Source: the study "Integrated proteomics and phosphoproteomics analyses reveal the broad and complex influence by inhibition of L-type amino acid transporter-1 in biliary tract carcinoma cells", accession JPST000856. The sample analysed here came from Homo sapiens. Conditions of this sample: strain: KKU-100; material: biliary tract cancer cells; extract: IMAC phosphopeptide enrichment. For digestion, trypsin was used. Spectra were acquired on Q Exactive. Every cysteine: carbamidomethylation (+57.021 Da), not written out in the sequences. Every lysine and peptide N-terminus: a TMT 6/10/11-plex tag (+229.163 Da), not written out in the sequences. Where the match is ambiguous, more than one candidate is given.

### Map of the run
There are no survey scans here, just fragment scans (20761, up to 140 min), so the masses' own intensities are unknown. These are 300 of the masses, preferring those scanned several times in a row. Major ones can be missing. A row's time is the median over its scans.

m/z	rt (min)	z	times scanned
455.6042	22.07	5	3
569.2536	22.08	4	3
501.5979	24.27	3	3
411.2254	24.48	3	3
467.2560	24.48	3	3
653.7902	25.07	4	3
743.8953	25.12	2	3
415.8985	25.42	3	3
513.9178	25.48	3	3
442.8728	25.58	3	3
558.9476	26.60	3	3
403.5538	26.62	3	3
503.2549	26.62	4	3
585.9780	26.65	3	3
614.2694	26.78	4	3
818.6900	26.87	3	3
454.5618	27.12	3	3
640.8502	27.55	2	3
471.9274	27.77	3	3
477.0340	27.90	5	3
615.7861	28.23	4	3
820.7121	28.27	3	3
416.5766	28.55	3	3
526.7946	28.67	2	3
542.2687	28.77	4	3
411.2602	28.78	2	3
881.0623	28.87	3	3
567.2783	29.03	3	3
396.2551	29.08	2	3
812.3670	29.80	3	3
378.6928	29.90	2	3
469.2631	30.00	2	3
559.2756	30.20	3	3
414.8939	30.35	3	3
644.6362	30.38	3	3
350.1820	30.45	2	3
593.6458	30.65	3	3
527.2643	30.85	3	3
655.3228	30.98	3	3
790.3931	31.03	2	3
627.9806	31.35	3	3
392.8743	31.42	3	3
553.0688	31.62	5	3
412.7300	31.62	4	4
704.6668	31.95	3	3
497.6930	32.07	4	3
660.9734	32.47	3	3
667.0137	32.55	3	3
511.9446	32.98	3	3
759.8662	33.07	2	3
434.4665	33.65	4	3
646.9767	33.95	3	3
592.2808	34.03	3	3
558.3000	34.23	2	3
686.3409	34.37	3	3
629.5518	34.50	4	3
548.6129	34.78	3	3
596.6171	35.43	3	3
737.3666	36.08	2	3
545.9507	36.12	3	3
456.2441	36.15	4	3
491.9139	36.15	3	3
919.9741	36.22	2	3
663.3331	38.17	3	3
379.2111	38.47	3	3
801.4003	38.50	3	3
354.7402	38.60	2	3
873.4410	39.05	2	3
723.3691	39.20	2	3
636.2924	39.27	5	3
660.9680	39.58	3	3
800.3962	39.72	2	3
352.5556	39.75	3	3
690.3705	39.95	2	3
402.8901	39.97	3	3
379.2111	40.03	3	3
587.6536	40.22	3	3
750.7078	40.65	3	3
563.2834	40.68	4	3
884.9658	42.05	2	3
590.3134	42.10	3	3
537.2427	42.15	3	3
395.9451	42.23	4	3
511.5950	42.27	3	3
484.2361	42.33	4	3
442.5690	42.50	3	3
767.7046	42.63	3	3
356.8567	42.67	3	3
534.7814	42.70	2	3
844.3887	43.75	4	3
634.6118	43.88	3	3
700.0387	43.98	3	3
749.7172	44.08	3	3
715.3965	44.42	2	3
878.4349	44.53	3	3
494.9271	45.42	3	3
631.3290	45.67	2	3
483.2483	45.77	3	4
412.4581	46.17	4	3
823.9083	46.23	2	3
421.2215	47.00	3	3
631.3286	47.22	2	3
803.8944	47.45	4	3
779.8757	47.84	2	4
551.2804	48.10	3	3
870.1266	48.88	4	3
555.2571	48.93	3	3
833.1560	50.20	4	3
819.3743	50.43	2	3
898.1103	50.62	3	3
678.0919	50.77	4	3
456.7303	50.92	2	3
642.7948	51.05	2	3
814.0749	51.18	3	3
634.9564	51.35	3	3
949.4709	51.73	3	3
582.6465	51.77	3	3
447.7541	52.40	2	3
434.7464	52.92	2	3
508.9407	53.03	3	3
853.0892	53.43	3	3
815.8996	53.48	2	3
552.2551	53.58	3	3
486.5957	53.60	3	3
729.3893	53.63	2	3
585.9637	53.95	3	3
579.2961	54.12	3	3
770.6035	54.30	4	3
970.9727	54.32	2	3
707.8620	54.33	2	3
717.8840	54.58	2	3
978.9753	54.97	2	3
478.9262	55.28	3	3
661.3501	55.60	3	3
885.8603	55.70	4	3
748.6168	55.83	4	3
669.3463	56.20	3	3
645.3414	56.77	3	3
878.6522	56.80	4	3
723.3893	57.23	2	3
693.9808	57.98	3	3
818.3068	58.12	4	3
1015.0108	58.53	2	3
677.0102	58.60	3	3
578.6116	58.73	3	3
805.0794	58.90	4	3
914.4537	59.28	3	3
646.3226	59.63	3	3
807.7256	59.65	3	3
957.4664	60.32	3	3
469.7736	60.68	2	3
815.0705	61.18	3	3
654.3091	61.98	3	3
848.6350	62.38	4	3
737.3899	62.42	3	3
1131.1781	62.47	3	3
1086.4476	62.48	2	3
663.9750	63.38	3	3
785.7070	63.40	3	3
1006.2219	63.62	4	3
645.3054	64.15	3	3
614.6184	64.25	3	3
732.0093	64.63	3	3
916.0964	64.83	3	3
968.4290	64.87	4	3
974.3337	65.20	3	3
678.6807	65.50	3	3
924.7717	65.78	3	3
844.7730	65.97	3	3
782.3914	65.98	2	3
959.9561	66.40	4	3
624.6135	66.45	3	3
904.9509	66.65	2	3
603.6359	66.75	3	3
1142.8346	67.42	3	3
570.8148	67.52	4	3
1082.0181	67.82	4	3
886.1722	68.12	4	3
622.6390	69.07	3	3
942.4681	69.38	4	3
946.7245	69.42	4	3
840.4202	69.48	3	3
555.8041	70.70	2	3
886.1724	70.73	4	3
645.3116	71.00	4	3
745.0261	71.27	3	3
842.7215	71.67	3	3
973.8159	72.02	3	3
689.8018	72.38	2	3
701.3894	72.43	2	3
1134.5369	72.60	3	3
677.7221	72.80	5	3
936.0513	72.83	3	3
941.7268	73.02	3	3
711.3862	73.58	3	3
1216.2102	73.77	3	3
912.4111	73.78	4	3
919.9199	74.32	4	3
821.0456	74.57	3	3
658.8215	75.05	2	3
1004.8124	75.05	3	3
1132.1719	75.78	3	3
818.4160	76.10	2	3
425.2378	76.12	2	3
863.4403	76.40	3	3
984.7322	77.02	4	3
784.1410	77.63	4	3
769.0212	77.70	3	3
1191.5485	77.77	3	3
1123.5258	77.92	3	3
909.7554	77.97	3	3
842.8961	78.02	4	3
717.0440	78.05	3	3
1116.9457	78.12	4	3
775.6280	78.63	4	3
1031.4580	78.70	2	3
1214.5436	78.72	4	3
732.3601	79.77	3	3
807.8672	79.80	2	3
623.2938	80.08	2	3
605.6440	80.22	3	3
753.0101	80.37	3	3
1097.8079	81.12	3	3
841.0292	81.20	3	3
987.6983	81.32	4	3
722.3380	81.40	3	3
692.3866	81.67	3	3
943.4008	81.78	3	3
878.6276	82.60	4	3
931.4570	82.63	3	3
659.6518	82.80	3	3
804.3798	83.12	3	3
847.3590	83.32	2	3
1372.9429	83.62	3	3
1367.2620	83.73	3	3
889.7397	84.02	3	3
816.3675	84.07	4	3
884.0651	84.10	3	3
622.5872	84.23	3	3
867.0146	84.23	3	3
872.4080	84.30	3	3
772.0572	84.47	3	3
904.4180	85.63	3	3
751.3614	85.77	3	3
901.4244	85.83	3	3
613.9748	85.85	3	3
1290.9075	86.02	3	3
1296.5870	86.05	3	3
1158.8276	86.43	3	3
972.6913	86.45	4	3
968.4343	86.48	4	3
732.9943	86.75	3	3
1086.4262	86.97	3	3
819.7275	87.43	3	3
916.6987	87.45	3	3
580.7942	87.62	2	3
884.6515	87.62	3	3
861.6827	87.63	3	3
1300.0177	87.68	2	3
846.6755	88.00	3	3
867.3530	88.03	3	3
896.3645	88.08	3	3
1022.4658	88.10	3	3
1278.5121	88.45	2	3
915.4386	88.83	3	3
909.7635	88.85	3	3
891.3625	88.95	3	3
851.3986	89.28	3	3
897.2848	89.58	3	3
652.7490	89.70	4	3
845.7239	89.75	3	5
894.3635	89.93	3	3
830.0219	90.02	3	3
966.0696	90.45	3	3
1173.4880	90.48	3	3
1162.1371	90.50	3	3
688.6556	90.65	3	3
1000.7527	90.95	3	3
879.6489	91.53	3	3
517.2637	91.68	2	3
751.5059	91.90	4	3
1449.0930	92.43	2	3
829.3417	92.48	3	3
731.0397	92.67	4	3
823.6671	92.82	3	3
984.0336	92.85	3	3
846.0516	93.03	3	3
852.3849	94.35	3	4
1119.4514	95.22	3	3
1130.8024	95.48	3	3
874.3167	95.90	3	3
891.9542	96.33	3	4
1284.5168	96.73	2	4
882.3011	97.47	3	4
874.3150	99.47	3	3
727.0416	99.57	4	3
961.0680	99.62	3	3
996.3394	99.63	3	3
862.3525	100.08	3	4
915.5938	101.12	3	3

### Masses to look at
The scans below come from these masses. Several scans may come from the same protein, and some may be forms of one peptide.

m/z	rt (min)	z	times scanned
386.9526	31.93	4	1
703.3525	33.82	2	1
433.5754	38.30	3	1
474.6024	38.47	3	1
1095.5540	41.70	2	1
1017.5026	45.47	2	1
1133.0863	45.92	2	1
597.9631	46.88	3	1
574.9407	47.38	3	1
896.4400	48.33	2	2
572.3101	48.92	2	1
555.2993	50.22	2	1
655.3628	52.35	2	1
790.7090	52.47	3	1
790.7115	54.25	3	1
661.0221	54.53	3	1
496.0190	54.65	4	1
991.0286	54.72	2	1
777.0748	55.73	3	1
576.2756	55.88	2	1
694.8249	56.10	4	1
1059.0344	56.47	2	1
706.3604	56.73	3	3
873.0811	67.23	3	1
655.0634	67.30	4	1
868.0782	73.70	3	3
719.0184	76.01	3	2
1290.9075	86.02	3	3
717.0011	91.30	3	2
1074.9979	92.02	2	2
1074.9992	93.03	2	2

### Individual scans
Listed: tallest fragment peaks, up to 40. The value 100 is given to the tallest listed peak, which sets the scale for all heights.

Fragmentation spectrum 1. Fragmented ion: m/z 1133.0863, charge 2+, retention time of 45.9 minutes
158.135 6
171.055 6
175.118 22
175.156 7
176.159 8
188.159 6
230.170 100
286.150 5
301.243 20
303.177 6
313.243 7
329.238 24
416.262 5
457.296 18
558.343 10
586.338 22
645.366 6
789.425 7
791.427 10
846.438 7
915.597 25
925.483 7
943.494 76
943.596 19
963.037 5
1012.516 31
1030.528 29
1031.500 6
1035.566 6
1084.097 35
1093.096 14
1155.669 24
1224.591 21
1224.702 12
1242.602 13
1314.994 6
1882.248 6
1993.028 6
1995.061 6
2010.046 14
Proposed sequence: VQEKPDS(+79.97)PGGSTQIQR
How sure: very high
Source protein: Unconventional myosin-IXb (MYO9B, Q13459)
Matched peaks: y_1 = 175.118, y_2 = 303.177, y_3 = 416.262, y_5 = 645.366, y_7 = 789.425, y_8 = 846.438, y_9 = 943.494, b_1 = 329.238, b_2 = 457.296, b_3 = 586.338, b_4 = 943.596, b_6 = 1155.669, y_2-NH3 = 286.150, y_9-H2O = 925.483, y_10-H3PO4 = 1012.516, y_12-H3PO4 = 1224.591, y_13-H3PO4²⁺ = 791.427, b_7-H3PO4 = 1224.702, a_1 = 301.243, a_3 = 558.343, a_4 = 915.597, prec-H3PO4²⁺ = 1084.097, tag ion = 230.170

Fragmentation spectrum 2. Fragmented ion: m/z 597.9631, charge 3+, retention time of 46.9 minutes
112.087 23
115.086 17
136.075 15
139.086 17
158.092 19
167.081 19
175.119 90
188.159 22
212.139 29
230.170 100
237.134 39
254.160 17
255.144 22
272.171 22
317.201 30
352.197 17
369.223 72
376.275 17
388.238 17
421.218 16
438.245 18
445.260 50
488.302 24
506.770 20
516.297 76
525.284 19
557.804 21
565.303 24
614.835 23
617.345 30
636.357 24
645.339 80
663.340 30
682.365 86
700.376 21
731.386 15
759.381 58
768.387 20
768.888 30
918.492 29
Proposed sequence: SAGAENPRPFS(+79.97)PPR
How sure: very high
Source protein: Isoform 2 of Synaptopodin (SYNPO, Q8N3V7-2)
Matched peaks: y_1 = 175.119, y_2 = 272.171, y_3 = 369.223, b_1 = 317.201, b_2 = 388.238, b_3 = 445.260, b_4 = 516.297, b_5 = 645.339, b_6 = 759.381, b_8²⁺ = 506.770, y_1-NH3 = 158.092, y_2-H2O = 254.160, y_2-NH3 = 255.144, y_3-NH3 = 352.197, y_4-H3PO4 = 438.245, y_6-H3PO4 = 682.365, y_9-H3PO4²⁺ = 525.284, b_11-H3PO4²⁺ = 663.340, a_4 = 488.302, a_5 = 617.345, a_6 = 731.386, prec-H3PO4³⁺ = 565.303, imm. R-NH3 = 112.087, tag ion = 230.170

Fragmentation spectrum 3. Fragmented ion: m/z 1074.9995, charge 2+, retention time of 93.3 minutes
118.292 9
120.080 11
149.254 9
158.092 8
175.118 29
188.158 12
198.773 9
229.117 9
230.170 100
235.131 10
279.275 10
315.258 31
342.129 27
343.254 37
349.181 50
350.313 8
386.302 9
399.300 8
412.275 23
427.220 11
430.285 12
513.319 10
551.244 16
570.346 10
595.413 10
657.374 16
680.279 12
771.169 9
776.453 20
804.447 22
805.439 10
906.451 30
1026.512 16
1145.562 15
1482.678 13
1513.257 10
Proposed sequence: LST(+79.97)GSFPEDLLESDSSR
How sure: low
Runners-up: LSTGS(+79.97)FPEDLLESDSSR (low); LS(+79.97)TGSFPEDLLESDSSR (very low)
Positional isomers that this scan does not fully resolve.
Source protein: Rho guanine nucleotide exchange factor 11 (ARHGEF11, O15085)
Matched peaks under the best match: y_1 = 175.118, y_3 = 349.181, y_5 = 551.244, y_6 = 680.279, y_8 = 906.451, b_1 = 343.254, b_2 = 430.285, y_1-NH3 = 158.092, b_2-H2O = 412.275, b_3-H3PO4 = 513.319, b_4-H3PO4 = 570.346, b_5-H3PO4 = 657.374, b_6-H3PO4 = 804.447, b_9-H3PO4 = 1145.562, a_1 = 315.258, int. DL = 229.117, int. PED = 342.129, imm. F = 120.080, tag ion = 230.170

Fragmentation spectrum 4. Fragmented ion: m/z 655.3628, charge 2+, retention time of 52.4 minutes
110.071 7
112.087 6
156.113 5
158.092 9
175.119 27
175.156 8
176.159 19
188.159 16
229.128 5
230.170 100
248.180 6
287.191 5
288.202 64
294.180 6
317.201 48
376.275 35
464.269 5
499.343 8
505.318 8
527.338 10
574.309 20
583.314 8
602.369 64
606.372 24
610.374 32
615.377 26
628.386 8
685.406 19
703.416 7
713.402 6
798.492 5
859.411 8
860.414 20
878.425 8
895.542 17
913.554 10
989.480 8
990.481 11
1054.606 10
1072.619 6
Proposed sequence: SPLT(+79.97)PEK
How sure: very high
Source protein: Protein-tyrosine kinase 2-beta (PTK2B, Q14289) (or a close relative)
Matched peaks: y_1 = 376.275, y_2 = 505.318, y_3 = 602.369, b_1 = 317.201, b_3 = 527.338, y_4-H3PO4 = 685.406, y_5-H3PO4 = 798.492, y_6-H3PO4 = 895.542, b_4-H3PO4 = 610.374, a_3 = 499.343, prec-H3PO4²⁺ = 606.372, tag ion = 230.170

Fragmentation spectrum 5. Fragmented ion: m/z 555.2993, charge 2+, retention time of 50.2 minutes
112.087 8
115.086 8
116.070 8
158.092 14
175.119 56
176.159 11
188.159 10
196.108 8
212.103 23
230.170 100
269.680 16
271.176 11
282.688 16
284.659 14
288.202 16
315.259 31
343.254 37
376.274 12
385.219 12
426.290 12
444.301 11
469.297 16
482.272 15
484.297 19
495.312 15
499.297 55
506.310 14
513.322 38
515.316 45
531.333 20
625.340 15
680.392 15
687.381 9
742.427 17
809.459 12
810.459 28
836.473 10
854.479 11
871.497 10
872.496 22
Proposed sequence: ITS(+79.97)PNIR
How sure: very high
Source protein: Transcription factor 20 (TCF20, Q9UGU0)
Matched peaks: y_1 = 175.119, y_2 = 288.202, y_4 = 499.297, b_1 = 343.254, b_2 = 444.301, y_1-NH3 = 158.092, y_2-NH3 = 271.176, y_3-NH3 = 385.219, y_4-NH3 = 482.272, b_2-H2O = 426.290, b_3-H3PO4 = 513.322, a_1 = 315.259, prec-H3PO4²⁺ = 506.310, int. PN = 212.103, imm. R-NH3 = 112.087, tag ion = 230.170

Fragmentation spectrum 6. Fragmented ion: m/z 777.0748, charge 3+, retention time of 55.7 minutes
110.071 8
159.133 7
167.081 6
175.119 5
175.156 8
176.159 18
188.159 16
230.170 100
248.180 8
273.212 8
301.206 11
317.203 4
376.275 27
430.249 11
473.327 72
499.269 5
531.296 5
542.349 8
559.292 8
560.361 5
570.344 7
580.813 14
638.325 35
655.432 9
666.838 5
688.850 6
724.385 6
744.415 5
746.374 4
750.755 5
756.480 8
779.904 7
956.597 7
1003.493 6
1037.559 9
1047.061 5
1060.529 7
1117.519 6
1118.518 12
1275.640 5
Proposed sequence: AEEKEN(+0.98)DT(+79.97)VTISPK
How sure: high
Source protein: Transcription factor 20 (TCF20, Q9UGU0)
Matched peaks: y_1 = 376.275, y_2 = 473.327, y_3 = 560.361, b_1 = 301.206, b_2 = 430.249, b_3 = 559.292, b_6²⁺ = 580.813, b_7 = 1275.640, b_7²⁺ = 638.325, y_3-H2O = 542.349, y_4-H2O = 655.432, y_5-H2O = 756.480, y_7-H3PO4 = 956.597, b_10-H3PO4²⁺ = 779.904, a_1 = 273.212, a_3 = 531.296, prec-H3PO4³⁺ = 744.415, tag ion = 230.170

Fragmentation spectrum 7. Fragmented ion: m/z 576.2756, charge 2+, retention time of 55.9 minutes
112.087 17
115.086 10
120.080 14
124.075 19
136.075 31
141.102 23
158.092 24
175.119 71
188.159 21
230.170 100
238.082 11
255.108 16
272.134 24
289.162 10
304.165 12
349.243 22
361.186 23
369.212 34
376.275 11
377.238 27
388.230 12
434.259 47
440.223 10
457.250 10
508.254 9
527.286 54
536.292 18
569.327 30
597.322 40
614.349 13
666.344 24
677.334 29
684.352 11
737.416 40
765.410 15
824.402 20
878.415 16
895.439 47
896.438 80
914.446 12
Proposed sequence: FGYS(+79.97)VNR
How sure: very high
Source protein: Nucleolar protein 16 (NOP16, Q9Y3C1)
Matched peaks: y_1 = 175.119, y_2 = 289.162, y_3 = 388.230, b_1 = 377.238, b_2 = 434.259, b_3 = 597.322, y_1-NH3 = 158.092, y_2-NH3 = 272.134, y_4-H3PO4 = 457.250, y_6-H3PO4 = 677.334, b_4-H3PO4 = 666.344, b_5-H3PO4 = 765.410, a_1 = 349.243, a_3 = 569.327, prec-H3PO4²⁺ = 527.286, imm. R-NH3 = 112.087, imm. F = 120.080, imm. Y = 136.075, tag ion = 230.170

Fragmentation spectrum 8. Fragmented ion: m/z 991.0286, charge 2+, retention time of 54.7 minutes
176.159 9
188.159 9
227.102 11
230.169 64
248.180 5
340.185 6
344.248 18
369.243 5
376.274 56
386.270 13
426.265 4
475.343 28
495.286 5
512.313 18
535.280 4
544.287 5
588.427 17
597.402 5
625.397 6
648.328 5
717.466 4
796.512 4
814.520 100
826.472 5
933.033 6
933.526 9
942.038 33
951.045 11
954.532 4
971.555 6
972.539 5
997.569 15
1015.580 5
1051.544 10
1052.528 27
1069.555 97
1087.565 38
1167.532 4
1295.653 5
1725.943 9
Proposed sequence: RGS(+79.97)LSNAGDPEIVK
How sure: moderate
Runners-up: RGSLS(+79.97)NAGDPEIVK (very low)
Positional isomers that this scan does not fully resolve.
Source protein: Nardilysin (NRDC, O43847)
Matched peaks under the best match: y_1 = 376.274, y_2 = 475.343, y_3 = 588.427, y_4 = 717.466, y_5 = 814.520, b_1 = 386.270, b_9 = 1167.532, y_5-H2O = 796.512, b_2-NH3 = 426.265, b_3-H3PO4 = 512.313, b_4-H3PO4 = 625.397, b_6-H3PO4 = 826.472, b_8-H3PO4 = 954.532, b_9-H3PO4 = 1069.555, b_9-H3PO4²⁺ = 535.280, b_11-H3PO4 = 1295.653, b_11-H3PO4²⁺ = 648.328, prec-H3PO4²⁺ = 942.038, int. PE = 227.102, int. PEI = 340.185, tag ion = 230.169

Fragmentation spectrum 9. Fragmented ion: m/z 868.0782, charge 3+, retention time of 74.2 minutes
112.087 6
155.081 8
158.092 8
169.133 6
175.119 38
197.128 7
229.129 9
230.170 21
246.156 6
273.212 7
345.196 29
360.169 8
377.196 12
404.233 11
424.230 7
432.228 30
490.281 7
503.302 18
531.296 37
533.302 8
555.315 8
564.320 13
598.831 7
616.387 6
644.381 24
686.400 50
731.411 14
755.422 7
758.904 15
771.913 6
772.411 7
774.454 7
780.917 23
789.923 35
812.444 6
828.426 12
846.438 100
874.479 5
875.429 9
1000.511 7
Proposed sequence: N(+0.98)SVLS(+79.97)DPGLDS(+79.97)PRTSPVIMAR
How sure: high
Source protein: Rho guanine nucleotide exchange factor 11 (ARHGEF11, O15085)
Matched peaks: y_1 = 175.119, y_2 = 246.156, y_3 = 377.196, y_4 = 490.281, y_6 = 686.400, y_8 = 874.479, y_10²⁺ = 564.320, b_1 = 345.196, b_2 = 432.228, b_3 = 531.296, b_4 = 644.381, y_1-NH3 = 158.092, y_2-NH3 = 229.129, y_3-NH3 = 360.169, y_7-H2O = 755.422, y_10-H2O²⁺ = 555.315, y_11-H3PO4²⁺ = 598.831, y_15-H3PO4²⁺ = 789.923, b_6-H3PO4 = 828.426, a_2 = 404.233, a_3 = 503.302, a_4 = 616.387, int. PG = 155.081, int. PV-CO = 169.133, int. PV = 197.128, imm. R-NH3 = 112.087, tag ion = 230.170

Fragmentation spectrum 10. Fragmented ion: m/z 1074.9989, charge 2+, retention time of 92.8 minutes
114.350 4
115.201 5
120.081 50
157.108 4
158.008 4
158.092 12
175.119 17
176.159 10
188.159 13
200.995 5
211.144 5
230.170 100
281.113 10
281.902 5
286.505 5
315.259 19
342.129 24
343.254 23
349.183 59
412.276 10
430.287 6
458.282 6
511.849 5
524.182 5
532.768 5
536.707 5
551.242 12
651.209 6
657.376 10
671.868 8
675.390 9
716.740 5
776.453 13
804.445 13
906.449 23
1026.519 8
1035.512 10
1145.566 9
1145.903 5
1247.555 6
Proposed sequence: LSTGS(+79.97)FPEDLLESDSSR
How sure: low
Runners-up: LST(+79.97)GSFPEDLLESDSSR (very low); LS(+79.97)TGSFPEDLLESDSSR (very low)
Positional isomers that this scan does not fully resolve.
Source protein: Rho guanine nucleotide exchange factor 11 (ARHGEF11, O15085)
Matched peaks under the best match: y_1 = 175.119, y_3 = 349.183, y_5 = 551.242, y_8 = 906.449, b_1 = 343.254, b_2 = 430.287, y_1-H2O = 157.108, y_1-NH3 = 158.092, b_2-H2O = 412.276, b_5-H3PO4 = 657.376, b_6-H3PO4 = 804.445, b_9-H3PO4 = 1145.566, a_1 = 315.259, int. PED = 342.129, imm. F = 120.081, tag ion = 230.170

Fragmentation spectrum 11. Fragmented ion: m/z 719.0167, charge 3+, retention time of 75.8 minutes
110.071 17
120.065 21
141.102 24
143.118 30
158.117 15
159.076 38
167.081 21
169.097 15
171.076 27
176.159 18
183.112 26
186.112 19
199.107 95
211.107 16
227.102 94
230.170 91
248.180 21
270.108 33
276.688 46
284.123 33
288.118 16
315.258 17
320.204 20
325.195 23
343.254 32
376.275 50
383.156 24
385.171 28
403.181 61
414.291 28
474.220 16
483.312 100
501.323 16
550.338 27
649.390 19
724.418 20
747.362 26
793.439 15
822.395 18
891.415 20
Proposed sequence: no peptide assigned

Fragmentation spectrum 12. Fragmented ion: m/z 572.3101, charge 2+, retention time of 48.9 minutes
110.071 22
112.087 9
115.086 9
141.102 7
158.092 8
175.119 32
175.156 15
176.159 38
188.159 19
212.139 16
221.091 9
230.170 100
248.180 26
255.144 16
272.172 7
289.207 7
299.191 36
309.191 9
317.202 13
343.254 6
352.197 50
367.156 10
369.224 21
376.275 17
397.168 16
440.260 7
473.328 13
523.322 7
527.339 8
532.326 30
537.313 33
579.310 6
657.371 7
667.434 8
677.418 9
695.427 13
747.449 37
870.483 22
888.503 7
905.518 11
Proposed sequence: S(+79.97)PLPAPPR
How sure: very high
Source protein: Isoform 2 of Synaptopodin (SYNPO, Q8N3V7-2) (or a close relative)
Matched peaks: y_1 = 175.119, y_2 = 272.172, y_3 = 369.224, y_4 = 440.260, y_5 = 537.313, y_7 = 747.449, b_1 = 397.168, y_1-NH3 = 158.092, y_2-NH3 = 255.144, y_3-NH3 = 352.197, b_5-H3PO4 = 677.418, a_3 = 579.310, prec-H3PO4²⁺ = 523.322, imm. R-NH3 = 112.087, tag ion = 230.170

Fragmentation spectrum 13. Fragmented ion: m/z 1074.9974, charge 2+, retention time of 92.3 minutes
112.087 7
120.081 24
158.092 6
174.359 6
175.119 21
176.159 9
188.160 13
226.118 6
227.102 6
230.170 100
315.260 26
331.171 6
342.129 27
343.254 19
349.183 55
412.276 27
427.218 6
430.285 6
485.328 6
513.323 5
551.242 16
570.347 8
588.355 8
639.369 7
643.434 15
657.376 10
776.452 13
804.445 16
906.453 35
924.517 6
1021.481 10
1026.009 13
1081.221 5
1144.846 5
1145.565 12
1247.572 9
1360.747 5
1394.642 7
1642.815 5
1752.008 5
Proposed sequence: LSTGS(+79.97)FPEDLLESDSSR
How sure: high
Runners-up: LST(+79.97)GSFPEDLLESDSSR (very low)
Positional isomers that this scan does not fully resolve.
Source protein: Rho guanine nucleotide exchange factor 11 (ARHGEF11, O15085)
Matched peaks under the best match: y_1 = 175.119, y_3 = 349.183, y_5 = 551.242, y_8 = 906.453, y_9 = 1021.481, y_11 = 1247.572, y_12 = 1394.642, b_1 = 343.254, b_2 = 430.285, b_4 = 588.355, y_1-NH3 = 158.092, y_3-H2O = 331.171, b_2-H2O = 412.276, b_3-H2O = 513.323, b_4-H2O = 570.347, b_5-H3PO4 = 657.376, b_6-H3PO4 = 804.445, b_9-H3PO4 = 1145.565, a_1 = 315.260, prec-H3PO4²⁺ = 1026.009, int. PE = 227.102, int. PED = 342.129, imm. R-NH3 = 112.087, imm. F = 120.081, tag ion = 230.170

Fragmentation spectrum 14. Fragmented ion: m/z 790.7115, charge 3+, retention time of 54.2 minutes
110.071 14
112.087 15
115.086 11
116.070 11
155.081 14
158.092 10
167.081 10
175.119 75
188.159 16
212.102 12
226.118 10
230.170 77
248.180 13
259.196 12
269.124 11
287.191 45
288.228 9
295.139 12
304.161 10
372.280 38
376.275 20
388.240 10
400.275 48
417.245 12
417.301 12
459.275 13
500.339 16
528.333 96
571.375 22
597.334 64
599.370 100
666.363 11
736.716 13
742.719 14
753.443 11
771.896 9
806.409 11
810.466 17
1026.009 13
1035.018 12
Proposed sequence: GIQAPGGTSQMERS(+79.97)PM(+15.99)LER
How sure: moderate
Runners-up: GIQAPGGTSQM(+15.99)ERS(+79.97)PMLER (very low); GIQAPGGTS(+79.97)QMERSPM(+15.99)LER (very low)
Positional isomers that this scan does not fully resolve.
Source protein: Isoform 2 of Synaptopodin (SYNPO, Q8N3V7-2) (or a close relative)
Matched peaks under the best match: y_1 = 175.119, y_2 = 304.161, y_3 = 417.245, b_1 = 287.191, b_2 = 400.275, b_3 = 528.333, b_4 = 599.370, b_6 = 753.443, b_7 = 810.466, b_13²⁺ = 771.896, y_1-NH3 = 158.092, y_5-CH4SO = 597.334, b_14-H3PO4²⁺ = 806.409, a_1 = 259.196, a_2 = 372.280, a_3 = 500.339, a_4 = 571.375, int. PG = 155.081, int. PGG = 212.102, int. APG = 226.118, imm. R-NH3 = 112.087, tag ion = 230.170

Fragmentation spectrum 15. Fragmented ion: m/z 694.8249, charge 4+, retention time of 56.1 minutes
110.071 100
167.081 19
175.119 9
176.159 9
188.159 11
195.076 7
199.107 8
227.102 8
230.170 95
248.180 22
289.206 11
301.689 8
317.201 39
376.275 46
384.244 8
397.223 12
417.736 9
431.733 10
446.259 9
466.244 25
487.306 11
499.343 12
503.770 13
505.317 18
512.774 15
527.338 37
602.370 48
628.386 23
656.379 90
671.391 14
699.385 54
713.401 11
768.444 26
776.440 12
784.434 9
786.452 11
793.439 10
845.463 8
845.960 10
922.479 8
Proposed sequence: SPLEHS(+79.97)S(+79.97)PEKEAPS(+79.97)PEK
How sure: very high
Source protein: Unconventional myosin-IXb (MYO9B, Q13459)
Matched peaks: y_1 = 376.275, y_2 = 505.317, y_3 = 602.370, y_3²⁺ = 301.689, b_1 = 317.201, b_3 = 527.338, b_4 = 656.379, b_5 = 793.439, b_5²⁺ = 397.223, y_2-H2O = 487.306, y_4-H3PO4 = 671.391, y_5-H3PO4 = 768.444, y_10-H3PO4²⁺ = 776.440, b_6-H3PO4²⁺ = 431.733, a_1 = 289.206, a_3 = 499.343, a_4 = 628.386, int. PE-CO = 199.107, int. PE = 227.102, int. PEKE = 713.401, int. PEKEA = 784.434, imm. H = 110.071, tag ion = 230.170

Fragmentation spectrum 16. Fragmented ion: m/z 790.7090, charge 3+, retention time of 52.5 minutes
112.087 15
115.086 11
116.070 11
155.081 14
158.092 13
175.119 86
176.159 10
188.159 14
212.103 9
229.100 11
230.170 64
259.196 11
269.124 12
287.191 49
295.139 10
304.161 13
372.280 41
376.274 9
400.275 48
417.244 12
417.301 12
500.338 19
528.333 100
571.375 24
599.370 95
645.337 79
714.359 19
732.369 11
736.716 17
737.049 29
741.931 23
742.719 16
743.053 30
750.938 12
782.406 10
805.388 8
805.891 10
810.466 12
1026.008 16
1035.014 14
Proposed sequence: GIQAPGGTSQM(+15.99)ERS(+79.97)PMLER
How sure: low
Runners-up: GIQAPGGTS(+79.97)QM(+15.99)ERSPMLER (very low); GIQAPGGT(+79.97)SQM(+15.99)ERSPMLER (very low)
Positional isomers that this scan does not fully resolve.
Source protein: Isoform 2 of Synaptopodin (SYNPO, Q8N3V7-2) (or a close relative)
Matched peaks under the best match: y_1 = 175.119, y_2 = 304.161, y_3 = 417.244, y_5 = 645.337, b_1 = 287.191, b_2 = 400.275, b_3 = 528.333, b_4 = 599.370, b_7 = 810.466, y_1-NH3 = 158.092, y_6-H3PO4 = 714.359, a_1 = 259.196, a_2 = 372.280, a_3 = 500.338, a_4 = 571.375, int. PG = 155.081, int. PGG = 212.103, int. PM = 229.100, imm. R-NH3 = 112.087, tag ion = 230.170

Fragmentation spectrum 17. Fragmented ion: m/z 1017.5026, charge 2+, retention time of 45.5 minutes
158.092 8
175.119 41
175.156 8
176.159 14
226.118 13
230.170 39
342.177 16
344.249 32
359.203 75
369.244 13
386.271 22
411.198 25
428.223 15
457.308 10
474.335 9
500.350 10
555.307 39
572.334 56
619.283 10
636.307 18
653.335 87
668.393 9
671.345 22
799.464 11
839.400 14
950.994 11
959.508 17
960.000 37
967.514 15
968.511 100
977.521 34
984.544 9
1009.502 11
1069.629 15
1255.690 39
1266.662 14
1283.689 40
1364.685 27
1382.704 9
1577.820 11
Proposed sequence: RADLNQGIGEPQS(+79.97)PSR
How sure: very high
Source protein: EF-hand domain-containing protein D2 (EFHD2, Q96C19)
Matched peaks: y_1 = 175.119, y_3 = 359.203, b_1 = 386.271, b_2 = 457.308, b_3 = 572.334, b_5 = 799.464, b_7 = 984.544, b_10 = 1283.689, y_1-NH3 = 158.092, y_3-NH3 = 342.177, y_4-H3PO4 = 428.223, y_6-H3PO4 = 653.335, y_8-H3PO4 = 839.400, y_10-H3PO4 = 1009.502, y_13-H3PO4 = 1364.685, b_3-NH3 = 555.307, b_4-NH3 = 668.393, b_7-NH3 = 967.514, b_10-NH3 = 1266.662, b_13-H3PO4 = 1577.820, a_10 = 1255.690, prec-H3PO4²⁺ = 968.511, int. PQ = 226.118, tag ion = 230.170

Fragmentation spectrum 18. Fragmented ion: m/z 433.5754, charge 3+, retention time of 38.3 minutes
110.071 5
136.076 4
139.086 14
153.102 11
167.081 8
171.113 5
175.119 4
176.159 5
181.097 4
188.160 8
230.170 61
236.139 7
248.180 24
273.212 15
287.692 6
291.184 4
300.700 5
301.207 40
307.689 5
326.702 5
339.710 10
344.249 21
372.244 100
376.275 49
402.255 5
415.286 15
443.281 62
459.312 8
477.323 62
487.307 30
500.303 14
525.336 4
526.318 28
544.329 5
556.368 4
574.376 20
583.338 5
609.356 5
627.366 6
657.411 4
Proposed sequence: AAATT(+79.97)PTK
How sure: high
Source protein: Isoform 2 of Synaptopodin (SYNPO, Q8N3V7-2) (or a close relative)
Matched peaks: y_1 = 376.275, y_2 = 477.323, y_3 = 574.376, y_3²⁺ = 287.692, b_1 = 301.207, b_2 = 372.244, b_3 = 443.281, b_4 = 544.329, y_2-H2O = 459.312, y_3-H2O = 556.368, y_4-H3PO4 = 657.411, b_4-H2O = 526.318, b_5-H3PO4 = 627.366, a_1 = 273.212, a_2 = 344.249, a_3 = 415.286, tag ion = 230.170

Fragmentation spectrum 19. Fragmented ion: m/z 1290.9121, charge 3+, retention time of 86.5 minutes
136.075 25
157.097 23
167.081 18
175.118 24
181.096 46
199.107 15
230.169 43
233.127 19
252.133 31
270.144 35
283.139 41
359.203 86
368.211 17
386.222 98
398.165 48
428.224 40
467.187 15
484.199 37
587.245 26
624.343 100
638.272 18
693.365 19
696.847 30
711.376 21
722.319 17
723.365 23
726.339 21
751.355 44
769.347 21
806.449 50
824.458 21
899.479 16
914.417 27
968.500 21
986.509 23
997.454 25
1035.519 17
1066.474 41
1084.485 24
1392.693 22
Proposed sequence: SS(+79.97)PGLYTS(+79.97)PGQDSLQPTAVSPPYGGDISPVS(+79.97)PSR
How sure: low
Runners-up: SS(+79.97)PGLYT(+79.97)SPGQDSLQPTAVSPPYGGDISPVS(+79.97)PSR (very low); SS(+79.97)PGLYTSPGQDSLQPTAVS(+79.97)PPYGGDISPVS(+79.97)PSR (very low)
Positional isomers that this scan does not fully resolve.
Source protein: Isoform 2 of Synaptopodin (SYNPO, Q8N3V7-2) (or a close relative), if the peptide is right
Matched peaks under the best match: y_1 = 175.118, y_3 = 359.203, y_6 = 722.319, b_2 = 484.199, b_4 = 638.272, b_5 = 751.355, b_6 = 914.417, y_4-H3PO4 = 428.224, y_6-H3PO4 = 624.343, y_7-H3PO4 = 711.376, y_8-H3PO4 = 824.458, b_2-H3PO4 = 386.222, b_7-H2O = 997.454, b_8-H3PO4 = 1084.485, a_5 = 723.365, int. PT-H2O = 181.096, int. PT = 199.107, int. PTA-H2O = 252.133, int. PTA = 270.144, int. PGQ = 283.139, int. PGQD = 398.165, int. PPYGGD = 587.245, imm. Y = 136.075, tag ion = 230.169

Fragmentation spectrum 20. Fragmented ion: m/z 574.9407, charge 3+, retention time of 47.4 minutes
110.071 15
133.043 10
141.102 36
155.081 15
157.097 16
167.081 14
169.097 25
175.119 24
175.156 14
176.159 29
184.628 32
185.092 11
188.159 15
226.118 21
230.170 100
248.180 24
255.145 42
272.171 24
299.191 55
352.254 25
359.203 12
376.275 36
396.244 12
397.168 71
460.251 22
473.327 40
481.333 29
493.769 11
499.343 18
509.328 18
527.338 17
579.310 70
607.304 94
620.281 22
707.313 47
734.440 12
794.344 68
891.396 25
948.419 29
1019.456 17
Proposed sequence: S(+79.97)PLPAGPSSCTSPR
How sure: very high
Source protein: Isoform 2 of Synaptopodin (SYNPO, Q8N3V7-2)
Matched peaks: y_1 = 175.119, y_2 = 272.171, y_3 = 359.203, y_4 = 460.251, y_5 = 620.281, y_6 = 707.313, y_7 = 794.344, y_8 = 891.396, y_9 = 948.419, y_10 = 1019.456, b_1 = 397.168, b_3 = 607.304, y_2-NH3 = 255.145, b_2-H3PO4 = 396.244, b_3-H3PO4 = 509.328, b_6-H3PO4 = 734.440, a_3 = 579.310, int. PA-CO = 141.102, int. GP = 155.081, int. PS-CO = 157.097, int. PS-H2O = 167.081, int. PA = 169.097, int. PS = 185.092, int. PAG = 226.118, imm. C(cam) = 133.043, tag ion = 230.170

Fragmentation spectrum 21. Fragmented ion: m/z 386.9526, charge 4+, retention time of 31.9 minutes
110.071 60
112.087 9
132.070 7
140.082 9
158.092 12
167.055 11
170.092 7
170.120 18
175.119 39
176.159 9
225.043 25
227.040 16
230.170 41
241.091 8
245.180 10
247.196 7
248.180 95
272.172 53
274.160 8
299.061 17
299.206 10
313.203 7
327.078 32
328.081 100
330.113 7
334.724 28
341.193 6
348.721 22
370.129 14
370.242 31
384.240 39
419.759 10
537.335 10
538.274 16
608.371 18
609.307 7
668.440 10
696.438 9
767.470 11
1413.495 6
Proposed sequence: none found

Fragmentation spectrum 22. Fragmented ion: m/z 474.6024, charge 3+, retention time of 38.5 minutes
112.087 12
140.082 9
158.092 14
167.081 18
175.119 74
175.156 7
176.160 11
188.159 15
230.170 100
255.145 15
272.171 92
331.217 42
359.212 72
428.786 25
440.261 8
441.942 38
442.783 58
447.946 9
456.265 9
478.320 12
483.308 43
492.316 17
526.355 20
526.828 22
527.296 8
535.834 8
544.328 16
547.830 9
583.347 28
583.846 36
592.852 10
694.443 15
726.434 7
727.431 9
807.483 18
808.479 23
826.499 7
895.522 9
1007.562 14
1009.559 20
Proposed sequence: EPAKVS(+79.97)PR
How sure: very high
Source protein: Isoform 2 of Synaptopodin (SYNPO, Q8N3V7-2) (or a close relative)
Matched peaks: y_1 = 175.119, y_2 = 272.171, b_1 = 359.212, b_2 = 456.265, b_4²⁺ = 442.783, b_5²⁺ = 492.316, y_1-NH3 = 158.092, y_2-NH3 = 255.145, y_4-H3PO4 = 440.261, b_5-H2O²⁺ = 483.308, b_6-H3PO4²⁺ = 526.828, a_1 = 331.217, prec-H3PO4³⁺ = 441.942, int. PAK = 526.355, imm. R-NH3 = 112.087, tag ion = 230.170

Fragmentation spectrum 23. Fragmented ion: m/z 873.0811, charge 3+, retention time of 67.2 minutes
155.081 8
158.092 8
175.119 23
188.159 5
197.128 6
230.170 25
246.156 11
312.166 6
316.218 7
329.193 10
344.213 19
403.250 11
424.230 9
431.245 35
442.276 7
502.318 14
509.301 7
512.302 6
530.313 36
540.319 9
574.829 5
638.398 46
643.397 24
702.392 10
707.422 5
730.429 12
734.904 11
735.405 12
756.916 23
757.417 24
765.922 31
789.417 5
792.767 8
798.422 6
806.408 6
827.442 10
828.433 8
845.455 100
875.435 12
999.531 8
Proposed sequence: NSVLSDPGLDS(+79.97)PRTS(+79.97)PVIM(+15.99)AR
How sure: low
Runners-up: NSVLSDPGLDS(+79.97)PRT(+79.97)SPVIM(+15.99)AR (very low); NSVLSDPGLDSPRT(+79.97)S(+79.97)PVIM(+15.99)AR (very low)
Positional isomers that this scan does not fully resolve.
Source protein: Rho guanine nucleotide exchange factor 11 (ARHGEF11, O15085)
Matched peaks under the best match: y_1 = 175.119, y_2 = 246.156, y_6 = 702.392, b_1 = 344.213, b_2 = 431.245, b_3 = 530.313, b_4 = 643.397, b_5 = 730.429, b_6 = 845.455, b_8 = 999.531, y_1-NH3 = 158.092, y_3-CH4SO = 329.193, y_4-CH4SO = 442.276, y_6-CH4SO = 638.398, b_3-H2O = 512.302, b_6-H2O = 827.442, b_6-NH3 = 828.433, a_1 = 316.218, a_2 = 403.250, a_3 = 502.318, int. PG = 155.081, int. PV = 197.128, tag ion = 230.170

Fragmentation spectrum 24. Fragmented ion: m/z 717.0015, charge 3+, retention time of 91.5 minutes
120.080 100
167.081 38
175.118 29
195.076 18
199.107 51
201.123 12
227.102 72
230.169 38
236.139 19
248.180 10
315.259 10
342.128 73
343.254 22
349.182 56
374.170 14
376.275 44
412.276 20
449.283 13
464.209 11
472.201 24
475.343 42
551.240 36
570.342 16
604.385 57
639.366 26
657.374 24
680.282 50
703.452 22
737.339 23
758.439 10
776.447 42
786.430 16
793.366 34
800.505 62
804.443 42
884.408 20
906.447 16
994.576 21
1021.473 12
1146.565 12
Same neutral mass as scan 13, in a different charge state. A modification may sit on another residue here, which would move the fragments between the two sites. The peaks in common include scan 13's b_1, y_1, y_3, y_5, y_8 and y_9.
Proposed sequence: LS(+79.97)TGSFPEDLLESDSSR
How sure: moderate
Runners-up: LST(+79.97)GSFPEDLLESDSSR (very low)
Positional isomers that this scan does not fully resolve.
Source protein: Rho guanine nucleotide exchange factor 11 (ARHGEF11, O15085)
Matched peaks under the best match: y_1 = 175.118, y_3 = 349.182, y_4 = 464.209, y_5 = 551.240, y_6 = 680.282, y_7 = 793.366, y_8 = 906.447, y_9 = 1021.473, b_1 = 343.254, b_2-H3PO4 = 412.276, b_4-H3PO4 = 570.342, b_5-H3PO4 = 657.374, b_5-H2O = 737.339, b_6-H3PO4 = 804.443, b_6-H2O = 884.408, a_1 = 315.259, int. PE-CO = 199.107, int. PE = 227.102, int. PED = 342.128, int. FPE = 374.170, imm. F = 120.080, tag ion = 230.169

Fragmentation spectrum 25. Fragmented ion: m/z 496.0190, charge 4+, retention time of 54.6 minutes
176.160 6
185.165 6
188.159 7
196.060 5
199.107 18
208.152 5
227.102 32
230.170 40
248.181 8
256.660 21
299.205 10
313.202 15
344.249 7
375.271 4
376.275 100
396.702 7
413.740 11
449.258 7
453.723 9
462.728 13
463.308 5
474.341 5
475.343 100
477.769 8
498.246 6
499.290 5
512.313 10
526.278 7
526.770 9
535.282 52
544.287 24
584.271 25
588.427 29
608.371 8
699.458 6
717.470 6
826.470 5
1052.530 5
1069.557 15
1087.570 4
Proposed sequence: RGS(+79.97)LSNAGDPEIVK
How sure: very high
Source protein: Nardilysin (NRDC, O43847)
Matched peaks: y_1 = 376.275, y_2 = 475.343, y_3 = 588.427, y_4 = 717.470, b_6²⁺ = 462.728, b_7²⁺ = 498.246, b_9²⁺ = 584.271, y_4-H2O = 699.458, b_3-H3PO4 = 512.313, b_3-H3PO4²⁺ = 256.660, b_4-H3PO4²⁺ = 313.202, b_5-H2O²⁺ = 396.702, b_6-H3PO4 = 826.470, b_6-H3PO4²⁺ = 413.740, b_6-H2O²⁺ = 453.723, b_7-H3PO4²⁺ = 449.258, b_8-H3PO4²⁺ = 477.769, b_9-H3PO4 = 1069.557, b_9-H3PO4²⁺ = 535.282, int. PE-CO = 199.107, int. PE = 227.102, tag ion = 230.170

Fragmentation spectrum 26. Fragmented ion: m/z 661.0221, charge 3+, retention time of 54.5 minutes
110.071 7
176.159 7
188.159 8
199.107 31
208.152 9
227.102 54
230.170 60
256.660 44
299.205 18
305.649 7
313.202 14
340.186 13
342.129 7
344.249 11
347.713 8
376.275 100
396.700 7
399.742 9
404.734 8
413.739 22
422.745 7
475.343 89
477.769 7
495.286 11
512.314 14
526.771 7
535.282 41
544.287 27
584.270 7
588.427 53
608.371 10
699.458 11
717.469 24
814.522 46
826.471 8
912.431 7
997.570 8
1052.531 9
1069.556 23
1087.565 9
Same neutral mass as scan 25, in a different charge state and at about the same time. Shared peaks include that scan's b_9²⁺, y_1, y_2, y_3 and y_4.
Proposed sequence: RGS(+79.97)LSNAGDPEIVK
How sure: very high
Source protein: Nardilysin (NRDC, O43847)
Matched peaks: y_1 = 376.275, y_2 = 475.343, y_3 = 588.427, y_4 = 717.469, y_5 = 814.522, b_3²⁺ = 305.649, b_9²⁺ = 584.270, y_4-H2O = 699.458, b_3-H3PO4 = 512.314, b_3-H3PO4²⁺ = 256.660, b_4-H3PO4²⁺ = 313.202, b_5-H2O²⁺ = 396.700, b_6-H3PO4 = 826.471, b_6-H3PO4²⁺ = 413.739, b_8-H3PO4²⁺ = 477.769, b_9-H3PO4 = 1069.556, b_9-H3PO4²⁺ = 535.282, int. PE-CO = 199.107, int. PE = 227.102, int. PEI = 340.186, int. DPE = 342.129, tag ion = 230.170

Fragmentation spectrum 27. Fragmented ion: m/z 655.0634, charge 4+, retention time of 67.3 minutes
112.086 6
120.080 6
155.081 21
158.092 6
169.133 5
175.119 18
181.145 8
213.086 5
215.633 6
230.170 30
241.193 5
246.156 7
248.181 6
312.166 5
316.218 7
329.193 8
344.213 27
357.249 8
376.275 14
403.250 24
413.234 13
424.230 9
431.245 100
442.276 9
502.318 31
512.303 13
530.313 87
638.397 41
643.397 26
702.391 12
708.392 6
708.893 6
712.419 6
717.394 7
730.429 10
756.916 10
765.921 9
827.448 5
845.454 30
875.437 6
Proposed sequence: NSVLSDPGLDS(+79.97)PRTS(+79.97)PVIM(+15.99)AR
How sure: moderate
Runners-up: NSVLSDPGLDSPRT(+79.97)S(+79.97)PVIM(+15.99)AR (very low); NSVLSDPGLDS(+79.97)PRT(+79.97)SPVIM(+15.99)AR (very low)
Positional isomers that this scan does not fully resolve.
Source protein: Rho guanine nucleotide exchange factor 11 (ARHGEF11, O15085)
Matched peaks under the best match: y_1 = 175.119, y_2 = 246.156, y_6 = 702.391, b_1 = 344.213, b_2 = 431.245, b_3 = 530.313, b_4 = 643.397, b_5 = 730.429, b_6 = 845.454, y_1-NH3 = 158.092, y_3-CH4SO = 329.193, y_4-CH4SO = 442.276, y_6-CH4SO = 638.397, b_2-H2O = 413.234, b_3-H2O = 512.303, b_5-H2O = 712.419, b_6-H2O = 827.448, a_1 = 316.218, a_2 = 403.250, a_3 = 502.318, int. PG = 155.081, int. DP = 213.086, imm. R-NH3 = 112.086, tag ion = 230.170

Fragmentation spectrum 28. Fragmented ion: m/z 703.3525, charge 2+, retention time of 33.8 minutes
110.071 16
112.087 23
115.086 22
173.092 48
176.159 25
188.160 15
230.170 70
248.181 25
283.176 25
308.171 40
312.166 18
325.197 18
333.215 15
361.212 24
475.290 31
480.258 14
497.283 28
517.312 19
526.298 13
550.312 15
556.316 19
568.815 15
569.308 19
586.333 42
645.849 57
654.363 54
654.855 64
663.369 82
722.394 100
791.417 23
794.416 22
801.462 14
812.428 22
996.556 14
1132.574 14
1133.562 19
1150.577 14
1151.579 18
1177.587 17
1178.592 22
Proposed sequence: MRS(+79.97)PQPARPG
How sure: very high
Source protein: Isoform 2 of Synaptopodin (SYNPO, Q8N3V7-2)
Matched peaks: y_2 = 173.092, y_5 = 497.283, y_7 = 722.394, b_1 = 361.212, b_2 = 517.312, y_3-NH3 = 312.166, y_5-NH3 = 480.258, y_8-H3PO4 = 791.417, b_3-H3PO4 = 586.333, a_1 = 333.215, prec-H3PO4²⁺ = 654.363, int. PAR = 325.197, int. PQPAR = 550.312, imm. R-NH3 = 112.087, tag ion = 230.170

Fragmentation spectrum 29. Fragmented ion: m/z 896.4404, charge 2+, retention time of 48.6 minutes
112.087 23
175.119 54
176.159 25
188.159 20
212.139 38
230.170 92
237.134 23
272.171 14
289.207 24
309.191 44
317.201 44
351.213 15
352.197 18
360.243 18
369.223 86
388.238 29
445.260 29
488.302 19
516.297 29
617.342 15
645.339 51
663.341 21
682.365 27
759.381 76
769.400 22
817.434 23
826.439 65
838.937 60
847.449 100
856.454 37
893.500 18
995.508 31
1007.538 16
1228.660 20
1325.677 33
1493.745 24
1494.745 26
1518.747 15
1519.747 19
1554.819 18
The same neutral mass as scan 2, at another charge, but 2 min later. Recurring here: scan 2's b_2, b_3, b_4, b_5, b_6, y_1, y_2 and y_3.
Proposed sequence: SAGAENPRPFS(+79.97)PPR
How sure: very high
Source protein: Isoform 2 of Synaptopodin (SYNPO, Q8N3V7-2)
Matched peaks: y_1 = 175.119, y_2 = 272.171, y_3 = 369.223, b_1 = 317.201, b_2 = 388.238, b_3 = 445.260, b_4 = 516.297, b_5 = 645.339, b_6 = 759.381, y_3-H2O = 351.213, y_3-NH3 = 352.197, y_6-H3PO4 = 682.365, b_8-NH3 = 995.508, b_11-H3PO4 = 1325.677, b_11-H3PO4²⁺ = 663.341, a_1 = 289.207, a_2 = 360.243, a_4 = 488.302, a_5 = 617.342, prec-H3PO4²⁺ = 847.449, imm. R-NH3 = 112.087, tag ion = 230.170

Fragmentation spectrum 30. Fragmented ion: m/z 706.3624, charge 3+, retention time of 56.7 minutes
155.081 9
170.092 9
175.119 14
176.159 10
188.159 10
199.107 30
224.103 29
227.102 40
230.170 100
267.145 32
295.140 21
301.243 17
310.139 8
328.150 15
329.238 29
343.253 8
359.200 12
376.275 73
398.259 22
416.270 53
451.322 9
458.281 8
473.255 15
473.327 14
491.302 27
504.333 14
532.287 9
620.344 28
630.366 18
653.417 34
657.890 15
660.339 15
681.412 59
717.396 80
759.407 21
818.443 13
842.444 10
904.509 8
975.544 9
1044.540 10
Proposed sequence: VSPPAPGS(+79.97)APETPEDK
How sure: high
Source protein: Unconventional myosin-IXb (MYO9B, Q13459)
Matched peaks: y_1 = 376.275, y_2 = 491.302, y_3 = 620.344, y_4 = 717.396, y_4²⁺ = 359.200, y_5 = 818.443, y_7 = 1044.540, b_1 = 329.238, b_2 = 416.270, b_5 = 681.412, b_2-H2O = 398.259, b_8-H3PO4 = 904.509, b_9-H3PO4 = 975.544, a_1 = 301.243, a_5 = 653.417, int. PG = 155.081, int. TP = 199.107, int. PE = 227.102, int. PET-H2O = 310.139, int. PET = 328.150, tag ion = 230.170

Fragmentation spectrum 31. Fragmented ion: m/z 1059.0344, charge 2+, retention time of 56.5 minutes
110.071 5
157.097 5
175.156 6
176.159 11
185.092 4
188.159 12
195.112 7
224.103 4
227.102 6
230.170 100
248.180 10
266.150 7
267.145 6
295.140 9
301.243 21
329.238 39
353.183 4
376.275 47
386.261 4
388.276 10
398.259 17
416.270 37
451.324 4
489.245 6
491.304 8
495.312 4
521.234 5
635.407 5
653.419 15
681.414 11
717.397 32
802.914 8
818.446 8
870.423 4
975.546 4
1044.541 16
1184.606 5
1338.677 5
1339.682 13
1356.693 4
The same neutral mass as scan 30, in a different charge state and at about the same time. The peaks in common include scan 30's b_1, b_2, b_5, y_1, y_2, y_4, y_5 and y_7.
Proposed sequence: VSPPAPGS(+79.97)APETPEDK
How sure: very high
Source protein: Unconventional myosin-IXb (MYO9B, Q13459)
Matched peaks: y_1 = 376.275, y_2 = 491.304, y_4 = 717.397, y_5 = 818.446, y_7 = 1044.541, b_1 = 329.238, b_2 = 416.270, b_5 = 681.414, y_9-H3PO4 = 1184.606, y_11-H3PO4 = 1338.677, b_2-H2O = 398.259, b_3-H2O = 495.312, b_9-H3PO4 = 975.546, a_1 = 301.243, a_2 = 388.276, a_5 = 653.419, int. SP-CO = 157.097, int. SP = 185.092, int. PP = 195.112, int. PE = 227.102, int. PPA = 266.150, int. SPPA = 353.183, tag ion = 230.170

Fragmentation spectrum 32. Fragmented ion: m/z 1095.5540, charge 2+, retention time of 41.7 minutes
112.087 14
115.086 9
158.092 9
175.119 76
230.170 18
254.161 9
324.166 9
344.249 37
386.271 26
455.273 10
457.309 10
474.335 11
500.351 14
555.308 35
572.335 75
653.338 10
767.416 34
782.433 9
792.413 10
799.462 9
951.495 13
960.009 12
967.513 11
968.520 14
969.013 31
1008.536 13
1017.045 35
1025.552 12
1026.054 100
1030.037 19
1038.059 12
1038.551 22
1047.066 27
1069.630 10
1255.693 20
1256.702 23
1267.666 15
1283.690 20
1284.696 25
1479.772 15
Relative to scan 17, the neutral mass is about 156.10 Da heavier. The peaks in common include that scan's b_1, b_2, b_3, b_5, b_10 and y_1.
Proposed sequence: RADLNQGIGEPQS(+79.97)PSRR
How sure: low
Runners-up: RADLNQGIGEPQSPS(+79.97)RR (very low)
Positional isomers that this scan does not fully resolve.
Source protein: EF-hand domain-containing protein D2 (EFHD2, Q96C19)
Matched peaks under the best match: y_1 = 175.119, b_1 = 386.271, b_2 = 457.309, b_3 = 572.335, b_5 = 799.462, b_10 = 1283.690, y_1-NH3 = 158.092, b_3-NH3 = 555.308, b_5-NH3 = 782.433, b_7-NH3 = 967.513, a_10 = 1255.693, imm. R-NH3 = 112.087, tag ion = 230.170, a_10 M+1 = 1256.702, b_10 M+1 = 1284.696

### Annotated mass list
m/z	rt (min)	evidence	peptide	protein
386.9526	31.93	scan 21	unassigned	-
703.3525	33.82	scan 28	MRS(+79.97)PQPARPG	SYNPO
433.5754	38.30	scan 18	AAATT(+79.97)PTK	SYNPO (or a close relative)
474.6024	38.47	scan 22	EPAKVS(+79.97)PR	SYNPO (or a close relative)
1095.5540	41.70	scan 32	RADLNQGIGEPQS(+79.97)PSRR (site uncertain)	EFHD2
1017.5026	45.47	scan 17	RADLNQGIGEPQS(+79.97)PSR	EFHD2
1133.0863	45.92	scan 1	VQEKPDS(+79.97)PGGSTQIQR	MYO9B
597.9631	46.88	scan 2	SAGAENPRPFS(+79.97)PPR	SYNPO
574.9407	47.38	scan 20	S(+79.97)PLPAGPSSCTSPR	SYNPO
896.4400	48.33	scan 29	SAGAENPRPFS(+79.97)PPR	SYNPO
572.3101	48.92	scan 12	S(+79.97)PLPAPPR	SYNPO (or a close relative)
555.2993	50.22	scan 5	ITS(+79.97)PNIR	TCF20
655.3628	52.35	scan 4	SPLT(+79.97)PEK	PTK2B (or a close relative)
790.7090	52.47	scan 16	GIQAPGGTSQM(+15.99)ERS(+79.97)PMLER (site uncertain)	SYNPO (or a close relative)
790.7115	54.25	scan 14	GIQAPGGTSQMERS(+79.97)PM(+15.99)LER (site uncertain)	SYNPO (or a close relative)
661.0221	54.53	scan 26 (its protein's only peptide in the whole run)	RGS(+79.97)LSNAGDPEIVK	NRDC (rests on one peptide)
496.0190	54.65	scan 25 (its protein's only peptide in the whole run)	RGS(+79.97)LSNAGDPEIVK	NRDC (rests on one peptide)
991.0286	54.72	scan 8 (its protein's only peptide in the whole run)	RGS(+79.97)LSNAGDPEIVK (site uncertain)	NRDC (rests on one peptide)
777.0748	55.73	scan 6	AEEKEN(+0.98)DT(+79.97)VTISPK	TCF20
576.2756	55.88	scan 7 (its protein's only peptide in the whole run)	FGYS(+79.97)VNR	NOP16 (rests on one peptide)
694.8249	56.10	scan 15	SPLEHS(+79.97)S(+79.97)PEKEAPS(+79.97)PEK	MYO9B
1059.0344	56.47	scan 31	VSPPAPGS(+79.97)APETPEDK	MYO9B
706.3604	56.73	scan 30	VSPPAPGS(+79.97)APETPEDK	MYO9B
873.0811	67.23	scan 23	NSVLSDPGLDS(+79.97)PRTS(+79.97)PVIM(+15.99)AR (site uncertain)	ARHGEF11
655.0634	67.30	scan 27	NSVLSDPGLDS(+79.97)PRTS(+79.97)PVIM(+15.99)AR (site uncertain)	ARHGEF11
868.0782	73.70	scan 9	N(+0.98)SVLS(+79.97)DPGLDS(+79.97)PRTSPVIMAR	ARHGEF11
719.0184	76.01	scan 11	unassigned	-
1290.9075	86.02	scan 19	SS(+79.97)PGLYTS(+79.97)PGQDSLQPTAVSPPYGGDISPVS(+79.97)PSR (only a guess)	SYNPO (or a close relative), if the peptide is right
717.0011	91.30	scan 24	LS(+79.97)TGSFPEDLLESDSSR (site uncertain)	ARHGEF11
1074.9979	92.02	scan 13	LSTGS(+79.97)FPEDLLESDSSR (site uncertain)	ARHGEF11
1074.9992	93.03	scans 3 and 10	LSTGS(+79.97)FPEDLLESDSSR (site uncertain)	ARHGEF11

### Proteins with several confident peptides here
- Scans 1, 15, 30 and 31: 3 peptides of Unconventional myosin-IXb (MYO9B, Q13459). These scans cover residues 1109-1125, 1260-1275 and 1284-1299 of its 2157 residues.
- Scans 2, 12, 14, 16, 18, 20, 22, 28 and 29: 7 peptides of Isoform 2 of Synaptopodin (SYNPO, Q8N3V7-2). These scans cover residues 213-220, 244-262, 579-586, 774-787, 802-811 and 826-847 of its 903 residues. 4 of the peptides could also come from a close relative. Scan 19 may belong here too.
- Scans 3, 9, 10, 13, 23, 24 and 27: 2 peptides of Rho guanine nucleotide exchange factor 11 (ARHGEF11, O15085). These scans cover residues 241-261 and 588-604 of its 1522 residues.
- Scans 5 and 6: 2 peptides of Transcription factor 20 (TCF20, Q9UGU0). These scans cover residues 1359-1365 and 1511-1524 of its 1960 residues.
- Scans 17 and 32: 2 peptides of EF-hand domain-containing protein D2 (EFHD2, Q96C19). These scans cover residues 62-78 of its 240 residues.